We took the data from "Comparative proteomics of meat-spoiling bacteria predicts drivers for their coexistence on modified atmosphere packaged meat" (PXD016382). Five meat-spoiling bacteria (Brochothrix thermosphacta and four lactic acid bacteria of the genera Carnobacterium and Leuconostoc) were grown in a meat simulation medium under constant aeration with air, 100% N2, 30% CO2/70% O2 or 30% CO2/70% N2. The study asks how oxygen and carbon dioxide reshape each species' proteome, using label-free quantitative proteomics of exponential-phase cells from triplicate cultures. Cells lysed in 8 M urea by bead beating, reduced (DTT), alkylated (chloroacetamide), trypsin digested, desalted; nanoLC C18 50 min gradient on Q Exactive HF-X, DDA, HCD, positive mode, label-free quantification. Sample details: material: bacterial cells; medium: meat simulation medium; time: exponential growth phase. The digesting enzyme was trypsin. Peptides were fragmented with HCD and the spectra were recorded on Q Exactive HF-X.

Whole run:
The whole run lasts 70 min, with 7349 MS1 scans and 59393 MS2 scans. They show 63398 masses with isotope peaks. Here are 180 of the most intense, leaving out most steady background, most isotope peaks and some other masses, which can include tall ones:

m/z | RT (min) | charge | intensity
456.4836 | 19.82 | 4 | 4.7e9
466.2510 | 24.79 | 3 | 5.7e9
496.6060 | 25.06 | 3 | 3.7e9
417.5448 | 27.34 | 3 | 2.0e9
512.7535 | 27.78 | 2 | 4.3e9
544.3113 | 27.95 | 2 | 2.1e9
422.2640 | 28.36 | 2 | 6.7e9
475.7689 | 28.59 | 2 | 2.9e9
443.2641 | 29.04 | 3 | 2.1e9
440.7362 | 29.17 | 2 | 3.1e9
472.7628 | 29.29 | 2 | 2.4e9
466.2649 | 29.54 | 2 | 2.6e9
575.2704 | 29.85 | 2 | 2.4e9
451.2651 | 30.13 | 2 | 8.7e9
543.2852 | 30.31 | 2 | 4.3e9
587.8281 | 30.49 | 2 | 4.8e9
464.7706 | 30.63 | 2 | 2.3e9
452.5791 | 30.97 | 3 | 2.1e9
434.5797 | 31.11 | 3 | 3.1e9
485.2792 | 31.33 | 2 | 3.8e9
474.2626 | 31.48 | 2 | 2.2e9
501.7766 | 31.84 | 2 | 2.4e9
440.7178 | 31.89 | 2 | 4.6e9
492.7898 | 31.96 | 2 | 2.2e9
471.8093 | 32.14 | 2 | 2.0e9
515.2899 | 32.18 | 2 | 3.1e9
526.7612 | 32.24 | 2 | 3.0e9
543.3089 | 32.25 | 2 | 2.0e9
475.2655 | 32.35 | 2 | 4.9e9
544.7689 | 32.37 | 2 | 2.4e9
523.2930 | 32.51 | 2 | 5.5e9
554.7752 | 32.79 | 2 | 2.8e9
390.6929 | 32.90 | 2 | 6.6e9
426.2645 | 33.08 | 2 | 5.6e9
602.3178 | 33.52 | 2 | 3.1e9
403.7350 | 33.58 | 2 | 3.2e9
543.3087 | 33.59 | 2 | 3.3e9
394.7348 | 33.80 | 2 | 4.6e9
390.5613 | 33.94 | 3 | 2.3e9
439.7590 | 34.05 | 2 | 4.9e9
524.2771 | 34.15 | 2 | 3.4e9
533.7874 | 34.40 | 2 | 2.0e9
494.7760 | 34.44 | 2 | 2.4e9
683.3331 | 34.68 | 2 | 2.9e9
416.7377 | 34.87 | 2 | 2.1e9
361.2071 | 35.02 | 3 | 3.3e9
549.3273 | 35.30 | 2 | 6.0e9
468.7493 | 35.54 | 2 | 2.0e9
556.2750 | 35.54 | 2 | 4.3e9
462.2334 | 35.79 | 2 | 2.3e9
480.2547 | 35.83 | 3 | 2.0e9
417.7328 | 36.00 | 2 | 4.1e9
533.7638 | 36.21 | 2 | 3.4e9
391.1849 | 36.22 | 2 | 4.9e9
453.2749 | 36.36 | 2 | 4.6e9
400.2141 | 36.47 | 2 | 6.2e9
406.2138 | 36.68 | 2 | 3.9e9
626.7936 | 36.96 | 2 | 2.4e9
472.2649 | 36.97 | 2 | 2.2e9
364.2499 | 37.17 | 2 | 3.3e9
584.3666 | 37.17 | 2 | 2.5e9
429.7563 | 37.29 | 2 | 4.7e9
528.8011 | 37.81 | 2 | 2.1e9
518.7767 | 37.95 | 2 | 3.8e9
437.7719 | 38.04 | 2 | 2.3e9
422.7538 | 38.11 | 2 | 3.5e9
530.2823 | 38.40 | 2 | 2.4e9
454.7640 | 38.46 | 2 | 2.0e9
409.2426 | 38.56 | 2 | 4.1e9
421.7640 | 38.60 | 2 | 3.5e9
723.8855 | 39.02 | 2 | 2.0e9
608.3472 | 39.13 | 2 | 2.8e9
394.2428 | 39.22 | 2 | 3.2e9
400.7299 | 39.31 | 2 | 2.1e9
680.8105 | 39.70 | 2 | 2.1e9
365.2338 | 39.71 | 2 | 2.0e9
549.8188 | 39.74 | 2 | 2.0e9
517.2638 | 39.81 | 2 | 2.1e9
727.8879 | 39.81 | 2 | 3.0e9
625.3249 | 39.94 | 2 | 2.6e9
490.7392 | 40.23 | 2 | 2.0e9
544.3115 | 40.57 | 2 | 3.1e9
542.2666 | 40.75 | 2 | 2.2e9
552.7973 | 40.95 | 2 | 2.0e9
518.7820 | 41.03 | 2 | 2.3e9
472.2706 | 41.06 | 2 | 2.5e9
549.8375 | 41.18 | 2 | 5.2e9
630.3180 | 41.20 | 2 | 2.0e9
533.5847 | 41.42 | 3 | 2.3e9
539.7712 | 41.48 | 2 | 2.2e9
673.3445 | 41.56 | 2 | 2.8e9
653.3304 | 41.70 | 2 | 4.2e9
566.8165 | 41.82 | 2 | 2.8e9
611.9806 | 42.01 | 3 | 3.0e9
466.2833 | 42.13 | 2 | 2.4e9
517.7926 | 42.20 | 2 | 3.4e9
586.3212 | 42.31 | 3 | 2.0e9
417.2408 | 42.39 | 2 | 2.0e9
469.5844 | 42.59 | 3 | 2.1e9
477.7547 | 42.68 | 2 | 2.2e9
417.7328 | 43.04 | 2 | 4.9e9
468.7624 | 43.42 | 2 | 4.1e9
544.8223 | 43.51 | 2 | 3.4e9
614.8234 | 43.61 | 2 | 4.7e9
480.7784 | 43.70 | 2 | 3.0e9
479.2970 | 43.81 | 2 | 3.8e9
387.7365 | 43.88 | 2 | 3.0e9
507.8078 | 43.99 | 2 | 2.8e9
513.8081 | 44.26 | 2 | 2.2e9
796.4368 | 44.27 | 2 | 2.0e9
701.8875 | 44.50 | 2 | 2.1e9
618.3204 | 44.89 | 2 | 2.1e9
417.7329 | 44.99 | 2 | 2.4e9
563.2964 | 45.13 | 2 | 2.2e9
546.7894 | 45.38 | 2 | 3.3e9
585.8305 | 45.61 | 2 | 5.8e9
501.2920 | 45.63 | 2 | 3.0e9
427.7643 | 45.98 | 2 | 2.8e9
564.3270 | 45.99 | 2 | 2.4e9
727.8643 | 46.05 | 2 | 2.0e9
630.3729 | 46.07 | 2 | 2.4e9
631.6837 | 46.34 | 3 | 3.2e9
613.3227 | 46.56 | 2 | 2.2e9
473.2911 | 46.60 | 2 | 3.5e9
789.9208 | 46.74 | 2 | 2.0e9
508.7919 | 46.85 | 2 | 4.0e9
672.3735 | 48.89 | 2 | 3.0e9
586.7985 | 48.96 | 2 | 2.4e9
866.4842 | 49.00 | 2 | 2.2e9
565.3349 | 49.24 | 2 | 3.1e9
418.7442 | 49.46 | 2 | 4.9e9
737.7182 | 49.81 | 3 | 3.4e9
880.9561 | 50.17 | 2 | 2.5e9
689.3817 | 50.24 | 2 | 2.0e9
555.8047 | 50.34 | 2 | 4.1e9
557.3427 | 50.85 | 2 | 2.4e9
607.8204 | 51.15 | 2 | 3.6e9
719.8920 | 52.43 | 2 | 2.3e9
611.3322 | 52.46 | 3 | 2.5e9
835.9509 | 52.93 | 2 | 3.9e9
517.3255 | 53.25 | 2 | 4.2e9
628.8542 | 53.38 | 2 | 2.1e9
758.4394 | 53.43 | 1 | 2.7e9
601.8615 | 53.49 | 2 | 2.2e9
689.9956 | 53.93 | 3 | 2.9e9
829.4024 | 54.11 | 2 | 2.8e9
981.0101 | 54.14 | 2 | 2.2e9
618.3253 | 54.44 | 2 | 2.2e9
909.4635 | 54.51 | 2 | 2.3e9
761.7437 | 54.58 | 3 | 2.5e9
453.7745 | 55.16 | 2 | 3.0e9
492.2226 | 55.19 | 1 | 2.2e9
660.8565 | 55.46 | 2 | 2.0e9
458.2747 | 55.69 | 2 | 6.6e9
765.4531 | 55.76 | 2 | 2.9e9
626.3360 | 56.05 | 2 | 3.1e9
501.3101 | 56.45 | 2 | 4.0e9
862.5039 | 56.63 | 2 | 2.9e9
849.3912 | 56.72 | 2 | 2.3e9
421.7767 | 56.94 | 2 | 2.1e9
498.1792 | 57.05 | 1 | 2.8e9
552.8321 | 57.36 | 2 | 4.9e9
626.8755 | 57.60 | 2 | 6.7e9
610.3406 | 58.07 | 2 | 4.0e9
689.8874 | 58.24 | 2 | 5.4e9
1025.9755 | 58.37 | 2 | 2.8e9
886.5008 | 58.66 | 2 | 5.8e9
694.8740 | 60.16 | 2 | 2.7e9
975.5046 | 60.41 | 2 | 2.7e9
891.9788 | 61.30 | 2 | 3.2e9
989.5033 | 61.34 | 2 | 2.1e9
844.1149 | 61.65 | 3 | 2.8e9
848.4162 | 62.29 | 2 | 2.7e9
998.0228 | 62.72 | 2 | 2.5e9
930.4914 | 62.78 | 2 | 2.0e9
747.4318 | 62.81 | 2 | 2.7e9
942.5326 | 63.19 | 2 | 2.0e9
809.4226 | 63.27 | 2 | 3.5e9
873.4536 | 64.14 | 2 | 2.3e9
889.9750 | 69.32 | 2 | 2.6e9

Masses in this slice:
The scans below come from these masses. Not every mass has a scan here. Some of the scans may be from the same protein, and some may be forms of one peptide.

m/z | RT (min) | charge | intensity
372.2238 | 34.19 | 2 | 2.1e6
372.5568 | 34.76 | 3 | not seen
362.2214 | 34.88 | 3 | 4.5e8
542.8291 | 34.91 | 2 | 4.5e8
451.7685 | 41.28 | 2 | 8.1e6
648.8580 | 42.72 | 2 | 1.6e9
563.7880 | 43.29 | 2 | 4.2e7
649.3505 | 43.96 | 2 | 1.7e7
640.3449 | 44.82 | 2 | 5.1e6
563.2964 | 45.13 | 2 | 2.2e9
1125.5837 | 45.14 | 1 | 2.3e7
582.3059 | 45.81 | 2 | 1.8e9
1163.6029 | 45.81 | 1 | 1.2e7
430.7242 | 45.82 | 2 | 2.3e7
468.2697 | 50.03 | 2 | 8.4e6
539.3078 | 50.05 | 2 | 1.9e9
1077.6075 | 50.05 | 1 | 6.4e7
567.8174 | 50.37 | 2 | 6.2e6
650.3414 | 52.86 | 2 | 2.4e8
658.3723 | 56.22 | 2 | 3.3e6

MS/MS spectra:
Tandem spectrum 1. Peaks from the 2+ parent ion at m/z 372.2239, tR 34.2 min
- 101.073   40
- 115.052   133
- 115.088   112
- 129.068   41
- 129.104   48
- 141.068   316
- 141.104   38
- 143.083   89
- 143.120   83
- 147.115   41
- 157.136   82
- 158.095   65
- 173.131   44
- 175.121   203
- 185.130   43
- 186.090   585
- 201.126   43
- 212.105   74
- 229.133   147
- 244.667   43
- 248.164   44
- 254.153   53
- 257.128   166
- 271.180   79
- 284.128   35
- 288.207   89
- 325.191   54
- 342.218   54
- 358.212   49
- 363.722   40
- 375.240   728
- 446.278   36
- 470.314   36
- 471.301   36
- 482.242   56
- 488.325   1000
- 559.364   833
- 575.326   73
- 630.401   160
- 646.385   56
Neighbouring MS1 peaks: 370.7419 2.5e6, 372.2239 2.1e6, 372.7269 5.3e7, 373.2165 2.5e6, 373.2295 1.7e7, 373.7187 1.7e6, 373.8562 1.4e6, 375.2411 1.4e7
Candidate: PADVLTK (confidence 50%) or another sequence or form (confidence 50%)
From: 30S ribosomal protein S1 (rpsA, A0A9Q3SY01), if the peptide is right
Peaks accounted for: y1 = 147.12 | y2 = 248.16 | y6 = 646.39 | b3 = 284.13 | a2 = 141.10

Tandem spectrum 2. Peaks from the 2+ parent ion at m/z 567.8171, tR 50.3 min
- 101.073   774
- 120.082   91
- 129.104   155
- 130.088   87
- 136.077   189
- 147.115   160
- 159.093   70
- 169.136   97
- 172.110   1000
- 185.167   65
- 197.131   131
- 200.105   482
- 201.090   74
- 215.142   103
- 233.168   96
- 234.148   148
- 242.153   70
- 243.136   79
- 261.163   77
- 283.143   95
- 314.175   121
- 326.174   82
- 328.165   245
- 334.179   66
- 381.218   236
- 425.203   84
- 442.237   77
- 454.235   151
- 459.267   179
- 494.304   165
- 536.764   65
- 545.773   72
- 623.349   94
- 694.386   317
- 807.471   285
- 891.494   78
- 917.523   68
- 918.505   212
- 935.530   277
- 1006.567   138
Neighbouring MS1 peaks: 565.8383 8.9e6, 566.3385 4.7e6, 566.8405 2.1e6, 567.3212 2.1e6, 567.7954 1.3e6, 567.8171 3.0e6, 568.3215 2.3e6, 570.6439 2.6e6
Candidate: [Carbamidomethyl]-AAQLAEIFSK (confidence 85%) or another sequence or form (confidence 15%)
From: 30S ribosomal protein S1 (rpsA, A0A9Q3SY01)
Peaks accounted for: y1 = 147.12 | y2 = 234.15 | y3 = 381.22 | y4 = 494.30 | y5 = 623.35 | y6 = 694.39 | y7 = 807.47 | y8 = 935.53 | y9 = 1006.57 | b2 = 200.11 | b3 = 328.17 | y1-18 = 129.10 | y1-17 = 130.09 | y8-18 = 917.52 | y8-17 = 918.51 | y8-18^2 = 459.27 | a1 = 101.07 | a2 = 172.11 | AE internal = 201.09 | EI-28 internal = 215.14 | IF-28 internal = 233.17 | QL internal = 242.15 | EI internal = 243.14 | IF internal = 261.16 | LAE internal = 314.18 | QLAE internal = 442.24 | imm F = 120.08

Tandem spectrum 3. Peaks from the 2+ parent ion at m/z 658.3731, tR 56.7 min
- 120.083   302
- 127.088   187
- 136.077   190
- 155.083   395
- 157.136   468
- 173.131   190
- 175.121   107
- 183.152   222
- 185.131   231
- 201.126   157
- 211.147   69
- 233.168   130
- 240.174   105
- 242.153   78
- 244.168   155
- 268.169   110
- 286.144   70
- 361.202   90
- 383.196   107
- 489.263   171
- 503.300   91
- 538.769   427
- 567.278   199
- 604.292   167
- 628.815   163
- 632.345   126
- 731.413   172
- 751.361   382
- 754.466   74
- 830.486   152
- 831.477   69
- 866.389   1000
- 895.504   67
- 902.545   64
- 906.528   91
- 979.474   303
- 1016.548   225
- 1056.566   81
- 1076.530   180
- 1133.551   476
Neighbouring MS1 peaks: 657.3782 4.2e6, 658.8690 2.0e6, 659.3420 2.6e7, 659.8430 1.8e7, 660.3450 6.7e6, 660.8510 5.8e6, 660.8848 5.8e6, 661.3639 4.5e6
Candidate: LSVGEVVEGTVAR (confidence 99%)
From: 30S ribosomal protein S1 (rpsA, A0A9Q3SY01)
Peaks accounted for: y1 = 175.12 | y5 = 503.30 | y6 = 632.35 | y7 = 731.41 | y8 = 830.49 | y10 = 1016.55 | b2 = 201.13 | a2 = 173.13
Probable co-eluting peptide: ALGPIDFDQWR (2+), giving b2 = 185.13 | b3 = 242.15 | y2 = 361.20 | y3 = 489.26 | y4 = 604.29 | y5 = 751.36 | y6 = 866.39 | y7 = 979.47 | y8 = 1076.53 | y9 = 1133.55

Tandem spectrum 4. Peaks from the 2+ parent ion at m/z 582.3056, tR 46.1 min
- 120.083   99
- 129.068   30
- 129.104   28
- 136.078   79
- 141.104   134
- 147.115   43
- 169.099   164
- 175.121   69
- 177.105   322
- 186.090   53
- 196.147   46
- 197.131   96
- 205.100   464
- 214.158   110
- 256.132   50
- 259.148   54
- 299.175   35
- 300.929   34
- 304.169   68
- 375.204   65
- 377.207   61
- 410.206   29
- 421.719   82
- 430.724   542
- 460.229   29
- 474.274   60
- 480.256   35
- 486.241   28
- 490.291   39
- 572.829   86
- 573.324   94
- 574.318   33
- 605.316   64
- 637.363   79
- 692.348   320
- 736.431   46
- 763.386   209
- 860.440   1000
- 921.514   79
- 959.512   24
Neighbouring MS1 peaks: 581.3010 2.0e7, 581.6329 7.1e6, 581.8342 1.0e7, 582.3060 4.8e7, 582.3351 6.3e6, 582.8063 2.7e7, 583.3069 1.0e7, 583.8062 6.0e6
Candidate: GFVPASMVAER (confidence 99%)
From: 30S ribosomal protein S1 (rpsA, A0A9Q3SY01)
Peaks accounted for: y1 = 175.12 | y3 = 375.20 | y4 = 474.27 | y5 = 605.32 | y6 = 692.35 | y7 = 763.39 | y8^2 = 430.72 | y9 = 959.51 | y9^2 = 480.26 | b2 = 205.10 | b3 = 304.17 | b9 = 860.44 | y8-18^2 = 421.72 | a2 = 177.11 | PA-28 internal = 141.10 | PA internal = 169.10 | VP internal = 197.13 | PAS internal = 256.13 | PASMV internal = 486.24 | imm F = 120.08

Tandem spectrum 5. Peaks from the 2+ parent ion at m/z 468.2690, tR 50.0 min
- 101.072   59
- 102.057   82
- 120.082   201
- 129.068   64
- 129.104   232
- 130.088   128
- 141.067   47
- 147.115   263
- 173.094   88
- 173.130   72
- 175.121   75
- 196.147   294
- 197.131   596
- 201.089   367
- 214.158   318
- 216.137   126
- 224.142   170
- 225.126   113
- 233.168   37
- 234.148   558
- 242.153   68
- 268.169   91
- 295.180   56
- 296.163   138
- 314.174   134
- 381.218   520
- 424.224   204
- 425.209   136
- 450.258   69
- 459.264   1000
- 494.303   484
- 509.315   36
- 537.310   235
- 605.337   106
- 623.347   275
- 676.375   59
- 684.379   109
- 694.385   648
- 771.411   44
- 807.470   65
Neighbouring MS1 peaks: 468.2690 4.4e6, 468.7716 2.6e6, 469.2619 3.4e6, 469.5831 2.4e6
Against scan 2, the neutral mass is about 199.10 Da lighter. Shared peaks include scan 2's y1, y2, y3, y4, y5, y6 and y7.
Candidate: QLAEIFSK (confidence 99%)
From: 30S ribosomal protein S1 (rpsA, A0A9Q3SY01)
Peaks accounted for: y1 = 147.12 | y2 = 234.15 | y3 = 381.22 | y4 = 494.30 | y5 = 623.35 | y6 = 694.39 | y7 = 807.47 | b2 = 242.15 | y1-18 = 129.10 | y1-17 = 130.09 | y2-18 = 216.14 | y5-18 = 605.34 | y6-18 = 676.38 | b2-18 = 224.14 | b2-17 = 225.13 | b3-18 = 295.18 | b3-17 = 296.16 | b4-18 = 424.22 | b4-17 = 425.21 | b5-18 = 537.31 | b6-18 = 684.38 | b7-18 = 771.41 | a1 = 101.07 | a2 = 214.16 | precursor-18^2 = 459.26 | AE-28 internal = 173.09 | AE internal = 201.09 | LAE internal = 314.17 | imm E = 102.06 | imm F = 120.08

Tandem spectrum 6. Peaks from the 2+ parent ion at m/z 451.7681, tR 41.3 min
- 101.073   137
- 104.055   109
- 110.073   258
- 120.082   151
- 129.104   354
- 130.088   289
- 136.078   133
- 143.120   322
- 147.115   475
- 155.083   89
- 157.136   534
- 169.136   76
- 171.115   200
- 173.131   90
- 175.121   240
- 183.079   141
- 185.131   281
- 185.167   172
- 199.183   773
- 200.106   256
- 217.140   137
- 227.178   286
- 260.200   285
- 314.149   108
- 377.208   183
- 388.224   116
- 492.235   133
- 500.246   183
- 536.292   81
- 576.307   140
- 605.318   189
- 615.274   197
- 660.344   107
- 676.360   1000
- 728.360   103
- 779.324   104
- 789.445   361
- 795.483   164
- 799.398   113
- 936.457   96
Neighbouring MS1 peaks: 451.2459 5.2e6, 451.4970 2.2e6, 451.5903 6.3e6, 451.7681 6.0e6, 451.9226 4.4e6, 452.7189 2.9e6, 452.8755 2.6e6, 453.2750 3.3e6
Candidate: ILALDTEK (confidence 99%)
From: 30S ribosomal protein S1 (rpsA, A0A9Q3SY01)
Peaks accounted for: y1 = 147.12 | y3 = 377.21 | y4 = 492.24 | y5 = 605.32 | y6 = 676.36 | y7 = 789.45 | b2 = 227.18 | y1-18 = 129.10 | y1-17 = 130.09 | a2 = 199.18 | LA-28 internal = 157.14 | LA internal = 185.13

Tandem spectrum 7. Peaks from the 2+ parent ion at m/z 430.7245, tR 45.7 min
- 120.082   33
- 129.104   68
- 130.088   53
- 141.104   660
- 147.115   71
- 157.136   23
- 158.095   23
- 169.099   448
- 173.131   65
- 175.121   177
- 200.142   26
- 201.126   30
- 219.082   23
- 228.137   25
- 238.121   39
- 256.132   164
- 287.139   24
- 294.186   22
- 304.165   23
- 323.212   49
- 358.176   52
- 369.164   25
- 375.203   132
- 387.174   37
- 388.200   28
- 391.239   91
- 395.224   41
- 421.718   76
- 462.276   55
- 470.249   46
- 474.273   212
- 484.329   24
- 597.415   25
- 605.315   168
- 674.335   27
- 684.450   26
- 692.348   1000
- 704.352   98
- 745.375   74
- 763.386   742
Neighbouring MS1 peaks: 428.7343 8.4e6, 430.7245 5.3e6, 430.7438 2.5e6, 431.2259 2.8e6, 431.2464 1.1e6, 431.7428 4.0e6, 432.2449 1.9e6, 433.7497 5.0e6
Compared with scan 4, the neutral mass is about 303.16 Da lighter. The two peak together, so the shorter may have broken off the longer in the ion source. Recurring here: that scan's y1, y3, y4, y5, y6 and y7.
Candidate: PASMVAER (confidence 99%)
From: 30S ribosomal protein S1 (rpsA, A0A9Q3SY01)
Peaks accounted for: y1 = 175.12 | y2 = 304.17 | y3 = 375.20 | y4 = 474.27 | y5 = 605.32 | y6 = 692.35 | y7 = 763.39 | b2 = 169.10 | b3 = 256.13 | b4 = 387.17 | y1-17 = 158.10 | y2-17 = 287.14 | y3-17 = 358.18 | y6-18 = 674.34 | y7-18 = 745.38 | b3-18 = 238.12 | b4-18 = 369.16 | a2 = 141.10 | a3 = 228.14 | precursor-18^2 = 421.72 | SM internal = 219.08

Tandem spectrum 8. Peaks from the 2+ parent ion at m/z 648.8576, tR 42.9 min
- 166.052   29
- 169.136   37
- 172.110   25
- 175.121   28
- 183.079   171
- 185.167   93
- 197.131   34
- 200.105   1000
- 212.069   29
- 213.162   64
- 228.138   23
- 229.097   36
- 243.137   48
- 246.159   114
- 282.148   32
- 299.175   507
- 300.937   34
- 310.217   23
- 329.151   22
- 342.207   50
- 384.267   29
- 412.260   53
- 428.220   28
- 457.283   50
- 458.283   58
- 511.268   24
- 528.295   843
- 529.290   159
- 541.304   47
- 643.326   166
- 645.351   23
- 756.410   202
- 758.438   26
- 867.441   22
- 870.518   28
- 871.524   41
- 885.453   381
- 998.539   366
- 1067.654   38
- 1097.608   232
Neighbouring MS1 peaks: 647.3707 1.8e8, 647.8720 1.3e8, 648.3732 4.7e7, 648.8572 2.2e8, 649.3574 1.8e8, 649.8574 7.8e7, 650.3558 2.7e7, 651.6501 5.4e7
Candidate: AQVIEIDPANAR (confidence 99%)
From: 30S ribosomal protein S1 (rpsA, A0A9Q3SY01)
Peaks accounted for: y1 = 175.12 | y2 = 246.16 | y5 = 528.30 | y6 = 643.33 | y7 = 756.41 | y8 = 885.45 | y9 = 998.54 | y10 = 1097.61 | b2 = 200.11 | b3 = 299.18 | b4 = 412.26 | b5 = 541.30 | y5-17 = 511.27 | y8-18 = 867.44 | b2-17 = 183.08 | b3-17 = 282.15 | a2 = 172.11 | a4 = 384.27 | VI-28 internal = 185.17 | VI internal = 213.16 | QV internal = 228.14 | IE internal = 243.14 | VIE internal = 342.21

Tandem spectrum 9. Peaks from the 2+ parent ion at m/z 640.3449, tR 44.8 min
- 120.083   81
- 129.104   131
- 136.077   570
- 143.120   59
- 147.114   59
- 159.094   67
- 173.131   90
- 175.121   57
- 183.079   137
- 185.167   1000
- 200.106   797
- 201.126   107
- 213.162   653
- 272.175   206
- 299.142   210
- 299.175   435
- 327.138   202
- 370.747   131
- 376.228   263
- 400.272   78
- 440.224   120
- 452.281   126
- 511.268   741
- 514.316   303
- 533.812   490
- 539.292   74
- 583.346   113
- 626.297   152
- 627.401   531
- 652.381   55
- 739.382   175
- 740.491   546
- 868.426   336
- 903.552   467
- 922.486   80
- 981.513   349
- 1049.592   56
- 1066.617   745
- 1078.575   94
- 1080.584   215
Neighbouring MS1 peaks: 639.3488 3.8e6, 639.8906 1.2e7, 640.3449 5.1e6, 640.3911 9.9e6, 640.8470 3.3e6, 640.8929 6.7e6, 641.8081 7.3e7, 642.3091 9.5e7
Against scan 8, the neutral mass is about 17.03 Da lighter. The peaks in common include that scan's b2, b3 and y1. Shifted by that mass: scan 8's y5 to 511.27, y6 to 626.30, y7 to 739.38, y8 to 868.43, y9 to 981.51.
Candidate: AQVIEIDPAN[Ammonia-loss]AR (confidence 70%) or another sequence or form (confidence 30%)
From: 30S ribosomal protein S1 (rpsA, A0A9Q3SY01), if the peptide is right
Peaks accounted for: y1 = 175.12 | y5 = 511.27 | y6 = 626.30 | y7 = 739.38 | y8 = 868.43 | y9 = 981.51 | y10 = 1080.58 | b2 = 200.11 | b3 = 299.18 | b2-17 = 183.08

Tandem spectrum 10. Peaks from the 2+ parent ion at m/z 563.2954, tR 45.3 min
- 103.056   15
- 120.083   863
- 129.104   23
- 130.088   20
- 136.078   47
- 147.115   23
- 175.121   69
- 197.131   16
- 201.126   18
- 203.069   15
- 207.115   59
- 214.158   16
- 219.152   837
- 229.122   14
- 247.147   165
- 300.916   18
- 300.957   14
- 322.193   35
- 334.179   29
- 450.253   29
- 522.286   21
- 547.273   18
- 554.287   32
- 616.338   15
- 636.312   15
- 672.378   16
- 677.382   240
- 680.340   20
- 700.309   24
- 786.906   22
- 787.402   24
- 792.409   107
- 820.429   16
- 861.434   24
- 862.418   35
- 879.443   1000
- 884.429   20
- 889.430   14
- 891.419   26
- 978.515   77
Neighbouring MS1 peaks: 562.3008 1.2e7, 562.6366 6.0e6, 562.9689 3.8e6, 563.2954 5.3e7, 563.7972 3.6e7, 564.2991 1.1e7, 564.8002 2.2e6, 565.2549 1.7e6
Candidate: FVSDLNQFR (confidence 99%)
From: 30S ribosomal protein S1 (rpsA, A0A9Q3SY01)
Peaks accounted for: y1 = 175.12 | y2 = 322.19 | y3 = 450.25 | y5 = 677.38 | y6 = 792.41 | y7 = 879.44 | y8 = 978.52 | b2 = 247.15 | b3 = 334.18 | y4-17 = 547.27 | y7-18 = 861.43 | y7-17 = 862.42 | a2 = 219.15 | precursor-18^2 = 554.29 | DL-28 internal = 201.13 | SD internal = 203.07 | DL internal = 229.12 | imm F = 120.08

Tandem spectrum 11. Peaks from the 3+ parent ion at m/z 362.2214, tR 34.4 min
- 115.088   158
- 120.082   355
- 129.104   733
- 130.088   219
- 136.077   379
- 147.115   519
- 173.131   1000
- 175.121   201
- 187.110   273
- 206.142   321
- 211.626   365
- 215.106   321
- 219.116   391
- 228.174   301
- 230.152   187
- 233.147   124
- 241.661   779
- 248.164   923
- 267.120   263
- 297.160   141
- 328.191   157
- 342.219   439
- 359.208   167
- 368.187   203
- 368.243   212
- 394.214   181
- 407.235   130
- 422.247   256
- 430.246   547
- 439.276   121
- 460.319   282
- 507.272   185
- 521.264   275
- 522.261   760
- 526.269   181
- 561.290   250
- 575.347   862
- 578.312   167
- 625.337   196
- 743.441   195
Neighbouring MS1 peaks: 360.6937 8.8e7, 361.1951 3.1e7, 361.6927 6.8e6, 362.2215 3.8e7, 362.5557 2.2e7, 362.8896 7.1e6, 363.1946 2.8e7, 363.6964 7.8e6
Candidate: VKNPADVLTK (confidence 99%)
From: 30S ribosomal protein S1 (rpsA, A0A9Q3SY01)
Peaks accounted for: y1 = 147.12 | y2 = 248.16 | y4 = 460.32 | y5 = 575.35 | y7 = 743.44 | b2 = 228.17 | b3 = 342.22 | b4 = 439.28 | b6 = 625.34 | y1-18 = 129.10 | y1-17 = 130.09 | y2-18 = 230.15 | b4-17 = 422.25 | b4-17^2 = 211.63 | DVL internal = 328.19

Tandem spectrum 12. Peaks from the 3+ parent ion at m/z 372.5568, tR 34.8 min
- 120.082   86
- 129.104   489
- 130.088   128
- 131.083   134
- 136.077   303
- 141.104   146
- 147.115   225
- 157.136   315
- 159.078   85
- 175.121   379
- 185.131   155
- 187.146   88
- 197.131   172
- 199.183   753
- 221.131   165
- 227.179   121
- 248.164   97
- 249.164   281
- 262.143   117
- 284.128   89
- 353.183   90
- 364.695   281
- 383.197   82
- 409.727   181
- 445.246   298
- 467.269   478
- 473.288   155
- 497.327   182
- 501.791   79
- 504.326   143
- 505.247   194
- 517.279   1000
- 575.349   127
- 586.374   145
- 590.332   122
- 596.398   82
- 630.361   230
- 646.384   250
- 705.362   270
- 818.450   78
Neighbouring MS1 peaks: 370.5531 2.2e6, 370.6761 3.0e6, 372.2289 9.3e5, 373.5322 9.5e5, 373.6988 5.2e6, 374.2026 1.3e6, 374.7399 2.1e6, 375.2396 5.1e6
Against scan 6, this peptide measures about 213.13 Da heavier. Shared peaks include that scan's b2. Moved by the same mass: that scan's y3 to 590.33 (y5 here), y4 to 705.36 (y6 here), y5 to 818.45 (y7 here).
Candidate: ILALDTEKGR (confidence 99%)
From: 30S ribosomal protein S1 (rpsA, A0A9Q3SY01)
Peaks accounted for: y1 = 175.12 | y5 = 590.33 | y6 = 705.36 | y6^2 = 353.18 | y7 = 818.45 | y7^2 = 409.73 | y8^2 = 445.25 | y9^2 = 501.79 | b2 = 227.18 | a2 = 199.18

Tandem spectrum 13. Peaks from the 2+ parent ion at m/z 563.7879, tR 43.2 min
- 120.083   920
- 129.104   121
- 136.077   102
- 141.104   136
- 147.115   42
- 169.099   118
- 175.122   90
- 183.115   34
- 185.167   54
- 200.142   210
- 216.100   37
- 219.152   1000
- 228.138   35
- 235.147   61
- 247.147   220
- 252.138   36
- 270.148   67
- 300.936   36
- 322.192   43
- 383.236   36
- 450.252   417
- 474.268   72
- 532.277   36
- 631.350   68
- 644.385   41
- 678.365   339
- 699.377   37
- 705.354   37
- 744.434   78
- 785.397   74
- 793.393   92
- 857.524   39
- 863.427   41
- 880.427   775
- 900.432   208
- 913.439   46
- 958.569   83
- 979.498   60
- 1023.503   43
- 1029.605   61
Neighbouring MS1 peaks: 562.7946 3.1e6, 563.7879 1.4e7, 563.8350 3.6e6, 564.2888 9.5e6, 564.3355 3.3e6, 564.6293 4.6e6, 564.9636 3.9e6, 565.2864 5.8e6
Against scan 10, the neutral mass is about 0.99 Da heavier. Recurring here: that scan's b2, y1, y2 and y3. Shifted by that mass: scan 10's y5 to 678.37, y6 to 793.39, y7 to 880.43, y8 to 979.50.
Candidate: FVSDLN[Deamidated]QFR (confidence 98%)
From: 30S ribosomal protein S1 (rpsA, A0A9Q3SY01)
Peaks accounted for: y1 = 175.12 | y2 = 322.19 | y3 = 450.25 | y5 = 678.37 | y6 = 793.39 | y7 = 880.43 | y8 = 979.50 | b2 = 247.15 | a2 = 219.15 | imm F = 120.08

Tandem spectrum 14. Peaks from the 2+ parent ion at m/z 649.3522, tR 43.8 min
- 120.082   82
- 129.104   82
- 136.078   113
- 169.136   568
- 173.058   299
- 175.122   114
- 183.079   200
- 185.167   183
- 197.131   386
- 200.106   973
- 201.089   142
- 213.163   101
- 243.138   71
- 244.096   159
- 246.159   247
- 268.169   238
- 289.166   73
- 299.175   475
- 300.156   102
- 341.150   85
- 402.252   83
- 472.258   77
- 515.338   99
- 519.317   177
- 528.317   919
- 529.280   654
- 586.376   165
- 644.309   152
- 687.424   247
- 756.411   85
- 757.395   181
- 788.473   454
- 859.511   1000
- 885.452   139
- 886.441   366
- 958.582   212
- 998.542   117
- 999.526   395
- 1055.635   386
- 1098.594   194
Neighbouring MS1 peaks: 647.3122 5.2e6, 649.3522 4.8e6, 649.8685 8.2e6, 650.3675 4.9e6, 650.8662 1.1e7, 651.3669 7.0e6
Against scan 8, the neutral mass is about 0.99 Da heavier. Shared peaks include scan 8's b2, b3, y1 and y2. Moved by the same mass: that scan's y5 to 529.28, y6 to 644.31, y7 to 757.40, y8 to 886.44, y9 to 999.53.
Candidate: AQVIEIDPAN[Deamidated]AR (confidence 95%)
From: 30S ribosomal protein S1 (rpsA, A0A9Q3SY01)
Peaks accounted for: y1 = 175.12 | y2 = 246.16 | y5 = 529.28 | y6 = 644.31 | y7 = 757.40 | y8 = 886.44 | y9 = 999.53 | y10 = 1098.59 | b2 = 200.11 | b3 = 299.18 | b2-17 = 183.08

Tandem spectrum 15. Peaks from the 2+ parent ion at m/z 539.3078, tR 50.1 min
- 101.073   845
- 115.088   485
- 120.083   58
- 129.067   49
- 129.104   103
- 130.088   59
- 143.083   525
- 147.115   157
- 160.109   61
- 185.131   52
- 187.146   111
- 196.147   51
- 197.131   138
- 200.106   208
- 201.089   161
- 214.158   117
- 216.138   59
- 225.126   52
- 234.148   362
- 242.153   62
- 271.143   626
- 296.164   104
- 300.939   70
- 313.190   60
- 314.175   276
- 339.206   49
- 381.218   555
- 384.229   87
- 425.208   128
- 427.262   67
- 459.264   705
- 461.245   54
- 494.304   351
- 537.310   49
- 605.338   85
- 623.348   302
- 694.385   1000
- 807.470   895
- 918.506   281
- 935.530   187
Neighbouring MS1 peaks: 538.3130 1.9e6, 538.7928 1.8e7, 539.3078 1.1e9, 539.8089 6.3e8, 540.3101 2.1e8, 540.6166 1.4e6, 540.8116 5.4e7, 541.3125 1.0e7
Compared with scan 2, the neutral mass is about 57.02 Da lighter. Shared peaks include that scan's y1, y2, y3, y4, y5, y6, y7 and y8. Moved by the same mass: scan 2's b2 to 143.08, b3 to 271.14.
Candidate: AAQLAEIFSK (confidence 99%)
From: 30S ribosomal protein S1 (rpsA, A0A9Q3SY01)
Peaks accounted for: y1 = 147.12 | y2 = 234.15 | y3 = 381.22 | y4 = 494.30 | y5 = 623.35 | y6 = 694.39 | y7 = 807.47 | y8 = 935.53 | b2 = 143.08 | b3 = 271.14 | b4 = 384.23 | y1-18 = 129.10 | y1-17 = 130.09 | y2-18 = 216.14 | y5-18 = 605.34 | y8-17 = 918.51 | y8-18^2 = 459.26 | a2 = 115.09 | LA internal = 185.13 | AQ internal = 200.11 | AE internal = 201.09 | QL-28 internal = 214.16 | QL internal = 242.15 | LAE-18 internal = 296.16 | AQL internal = 313.19 | LAE internal = 314.18 | LAEI internal = 427.26 | AEIF internal = 461.25 | imm Q = 101.07 | imm F = 120.08

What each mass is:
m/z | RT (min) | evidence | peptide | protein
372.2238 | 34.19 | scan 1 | PADVLTK (only a guess) | rpsA, if the peptide is right
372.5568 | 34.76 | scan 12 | ILALDTEKGR | rpsA
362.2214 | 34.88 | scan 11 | VKNPADVLTK | rpsA
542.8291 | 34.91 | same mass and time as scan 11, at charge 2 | VKNPADVLTK | rpsA
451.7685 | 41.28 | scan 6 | ILALDTEK | rpsA
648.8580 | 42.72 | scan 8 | AQVIEIDPANAR | rpsA
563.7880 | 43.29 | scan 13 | FVSDLN[Deamidated]QFR | rpsA
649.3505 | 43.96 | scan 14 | AQVIEIDPAN[Deamidated]AR | rpsA
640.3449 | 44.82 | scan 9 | AQVIEIDPAN[Ammonia-loss]AR (uncertain) | rpsA, if the peptide is right
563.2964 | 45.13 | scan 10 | FVSDLNQFR | rpsA
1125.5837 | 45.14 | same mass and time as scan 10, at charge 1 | FVSDLNQFR | rpsA
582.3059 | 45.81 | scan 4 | GFVPASMVAER | rpsA
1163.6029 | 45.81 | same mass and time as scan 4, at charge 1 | GFVPASMVAER | rpsA
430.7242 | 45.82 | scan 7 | PASMVAER | rpsA
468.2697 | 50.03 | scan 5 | QLAEIFSK | rpsA
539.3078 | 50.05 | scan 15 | AAQLAEIFSK | rpsA
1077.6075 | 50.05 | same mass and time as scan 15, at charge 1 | AAQLAEIFSK | rpsA
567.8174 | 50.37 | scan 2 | [Carbamidomethyl]-AAQLAEIFSK | rpsA
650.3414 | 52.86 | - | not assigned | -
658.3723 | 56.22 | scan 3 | LSVGEVVEGTVAR | rpsA

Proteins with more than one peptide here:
- Scans 2, 3, 4, 5, 6, 7, 8, 10, 11, 12, 13, 14 and 15: 10 peptides of 30S ribosomal protein S1 (rpsA, A0A9Q3SY01). These scans cover residues 135-154, 160-171, 185-207, 234-243 and 251-260 of its 397 residues. Scans 1 and 9 may belong here too.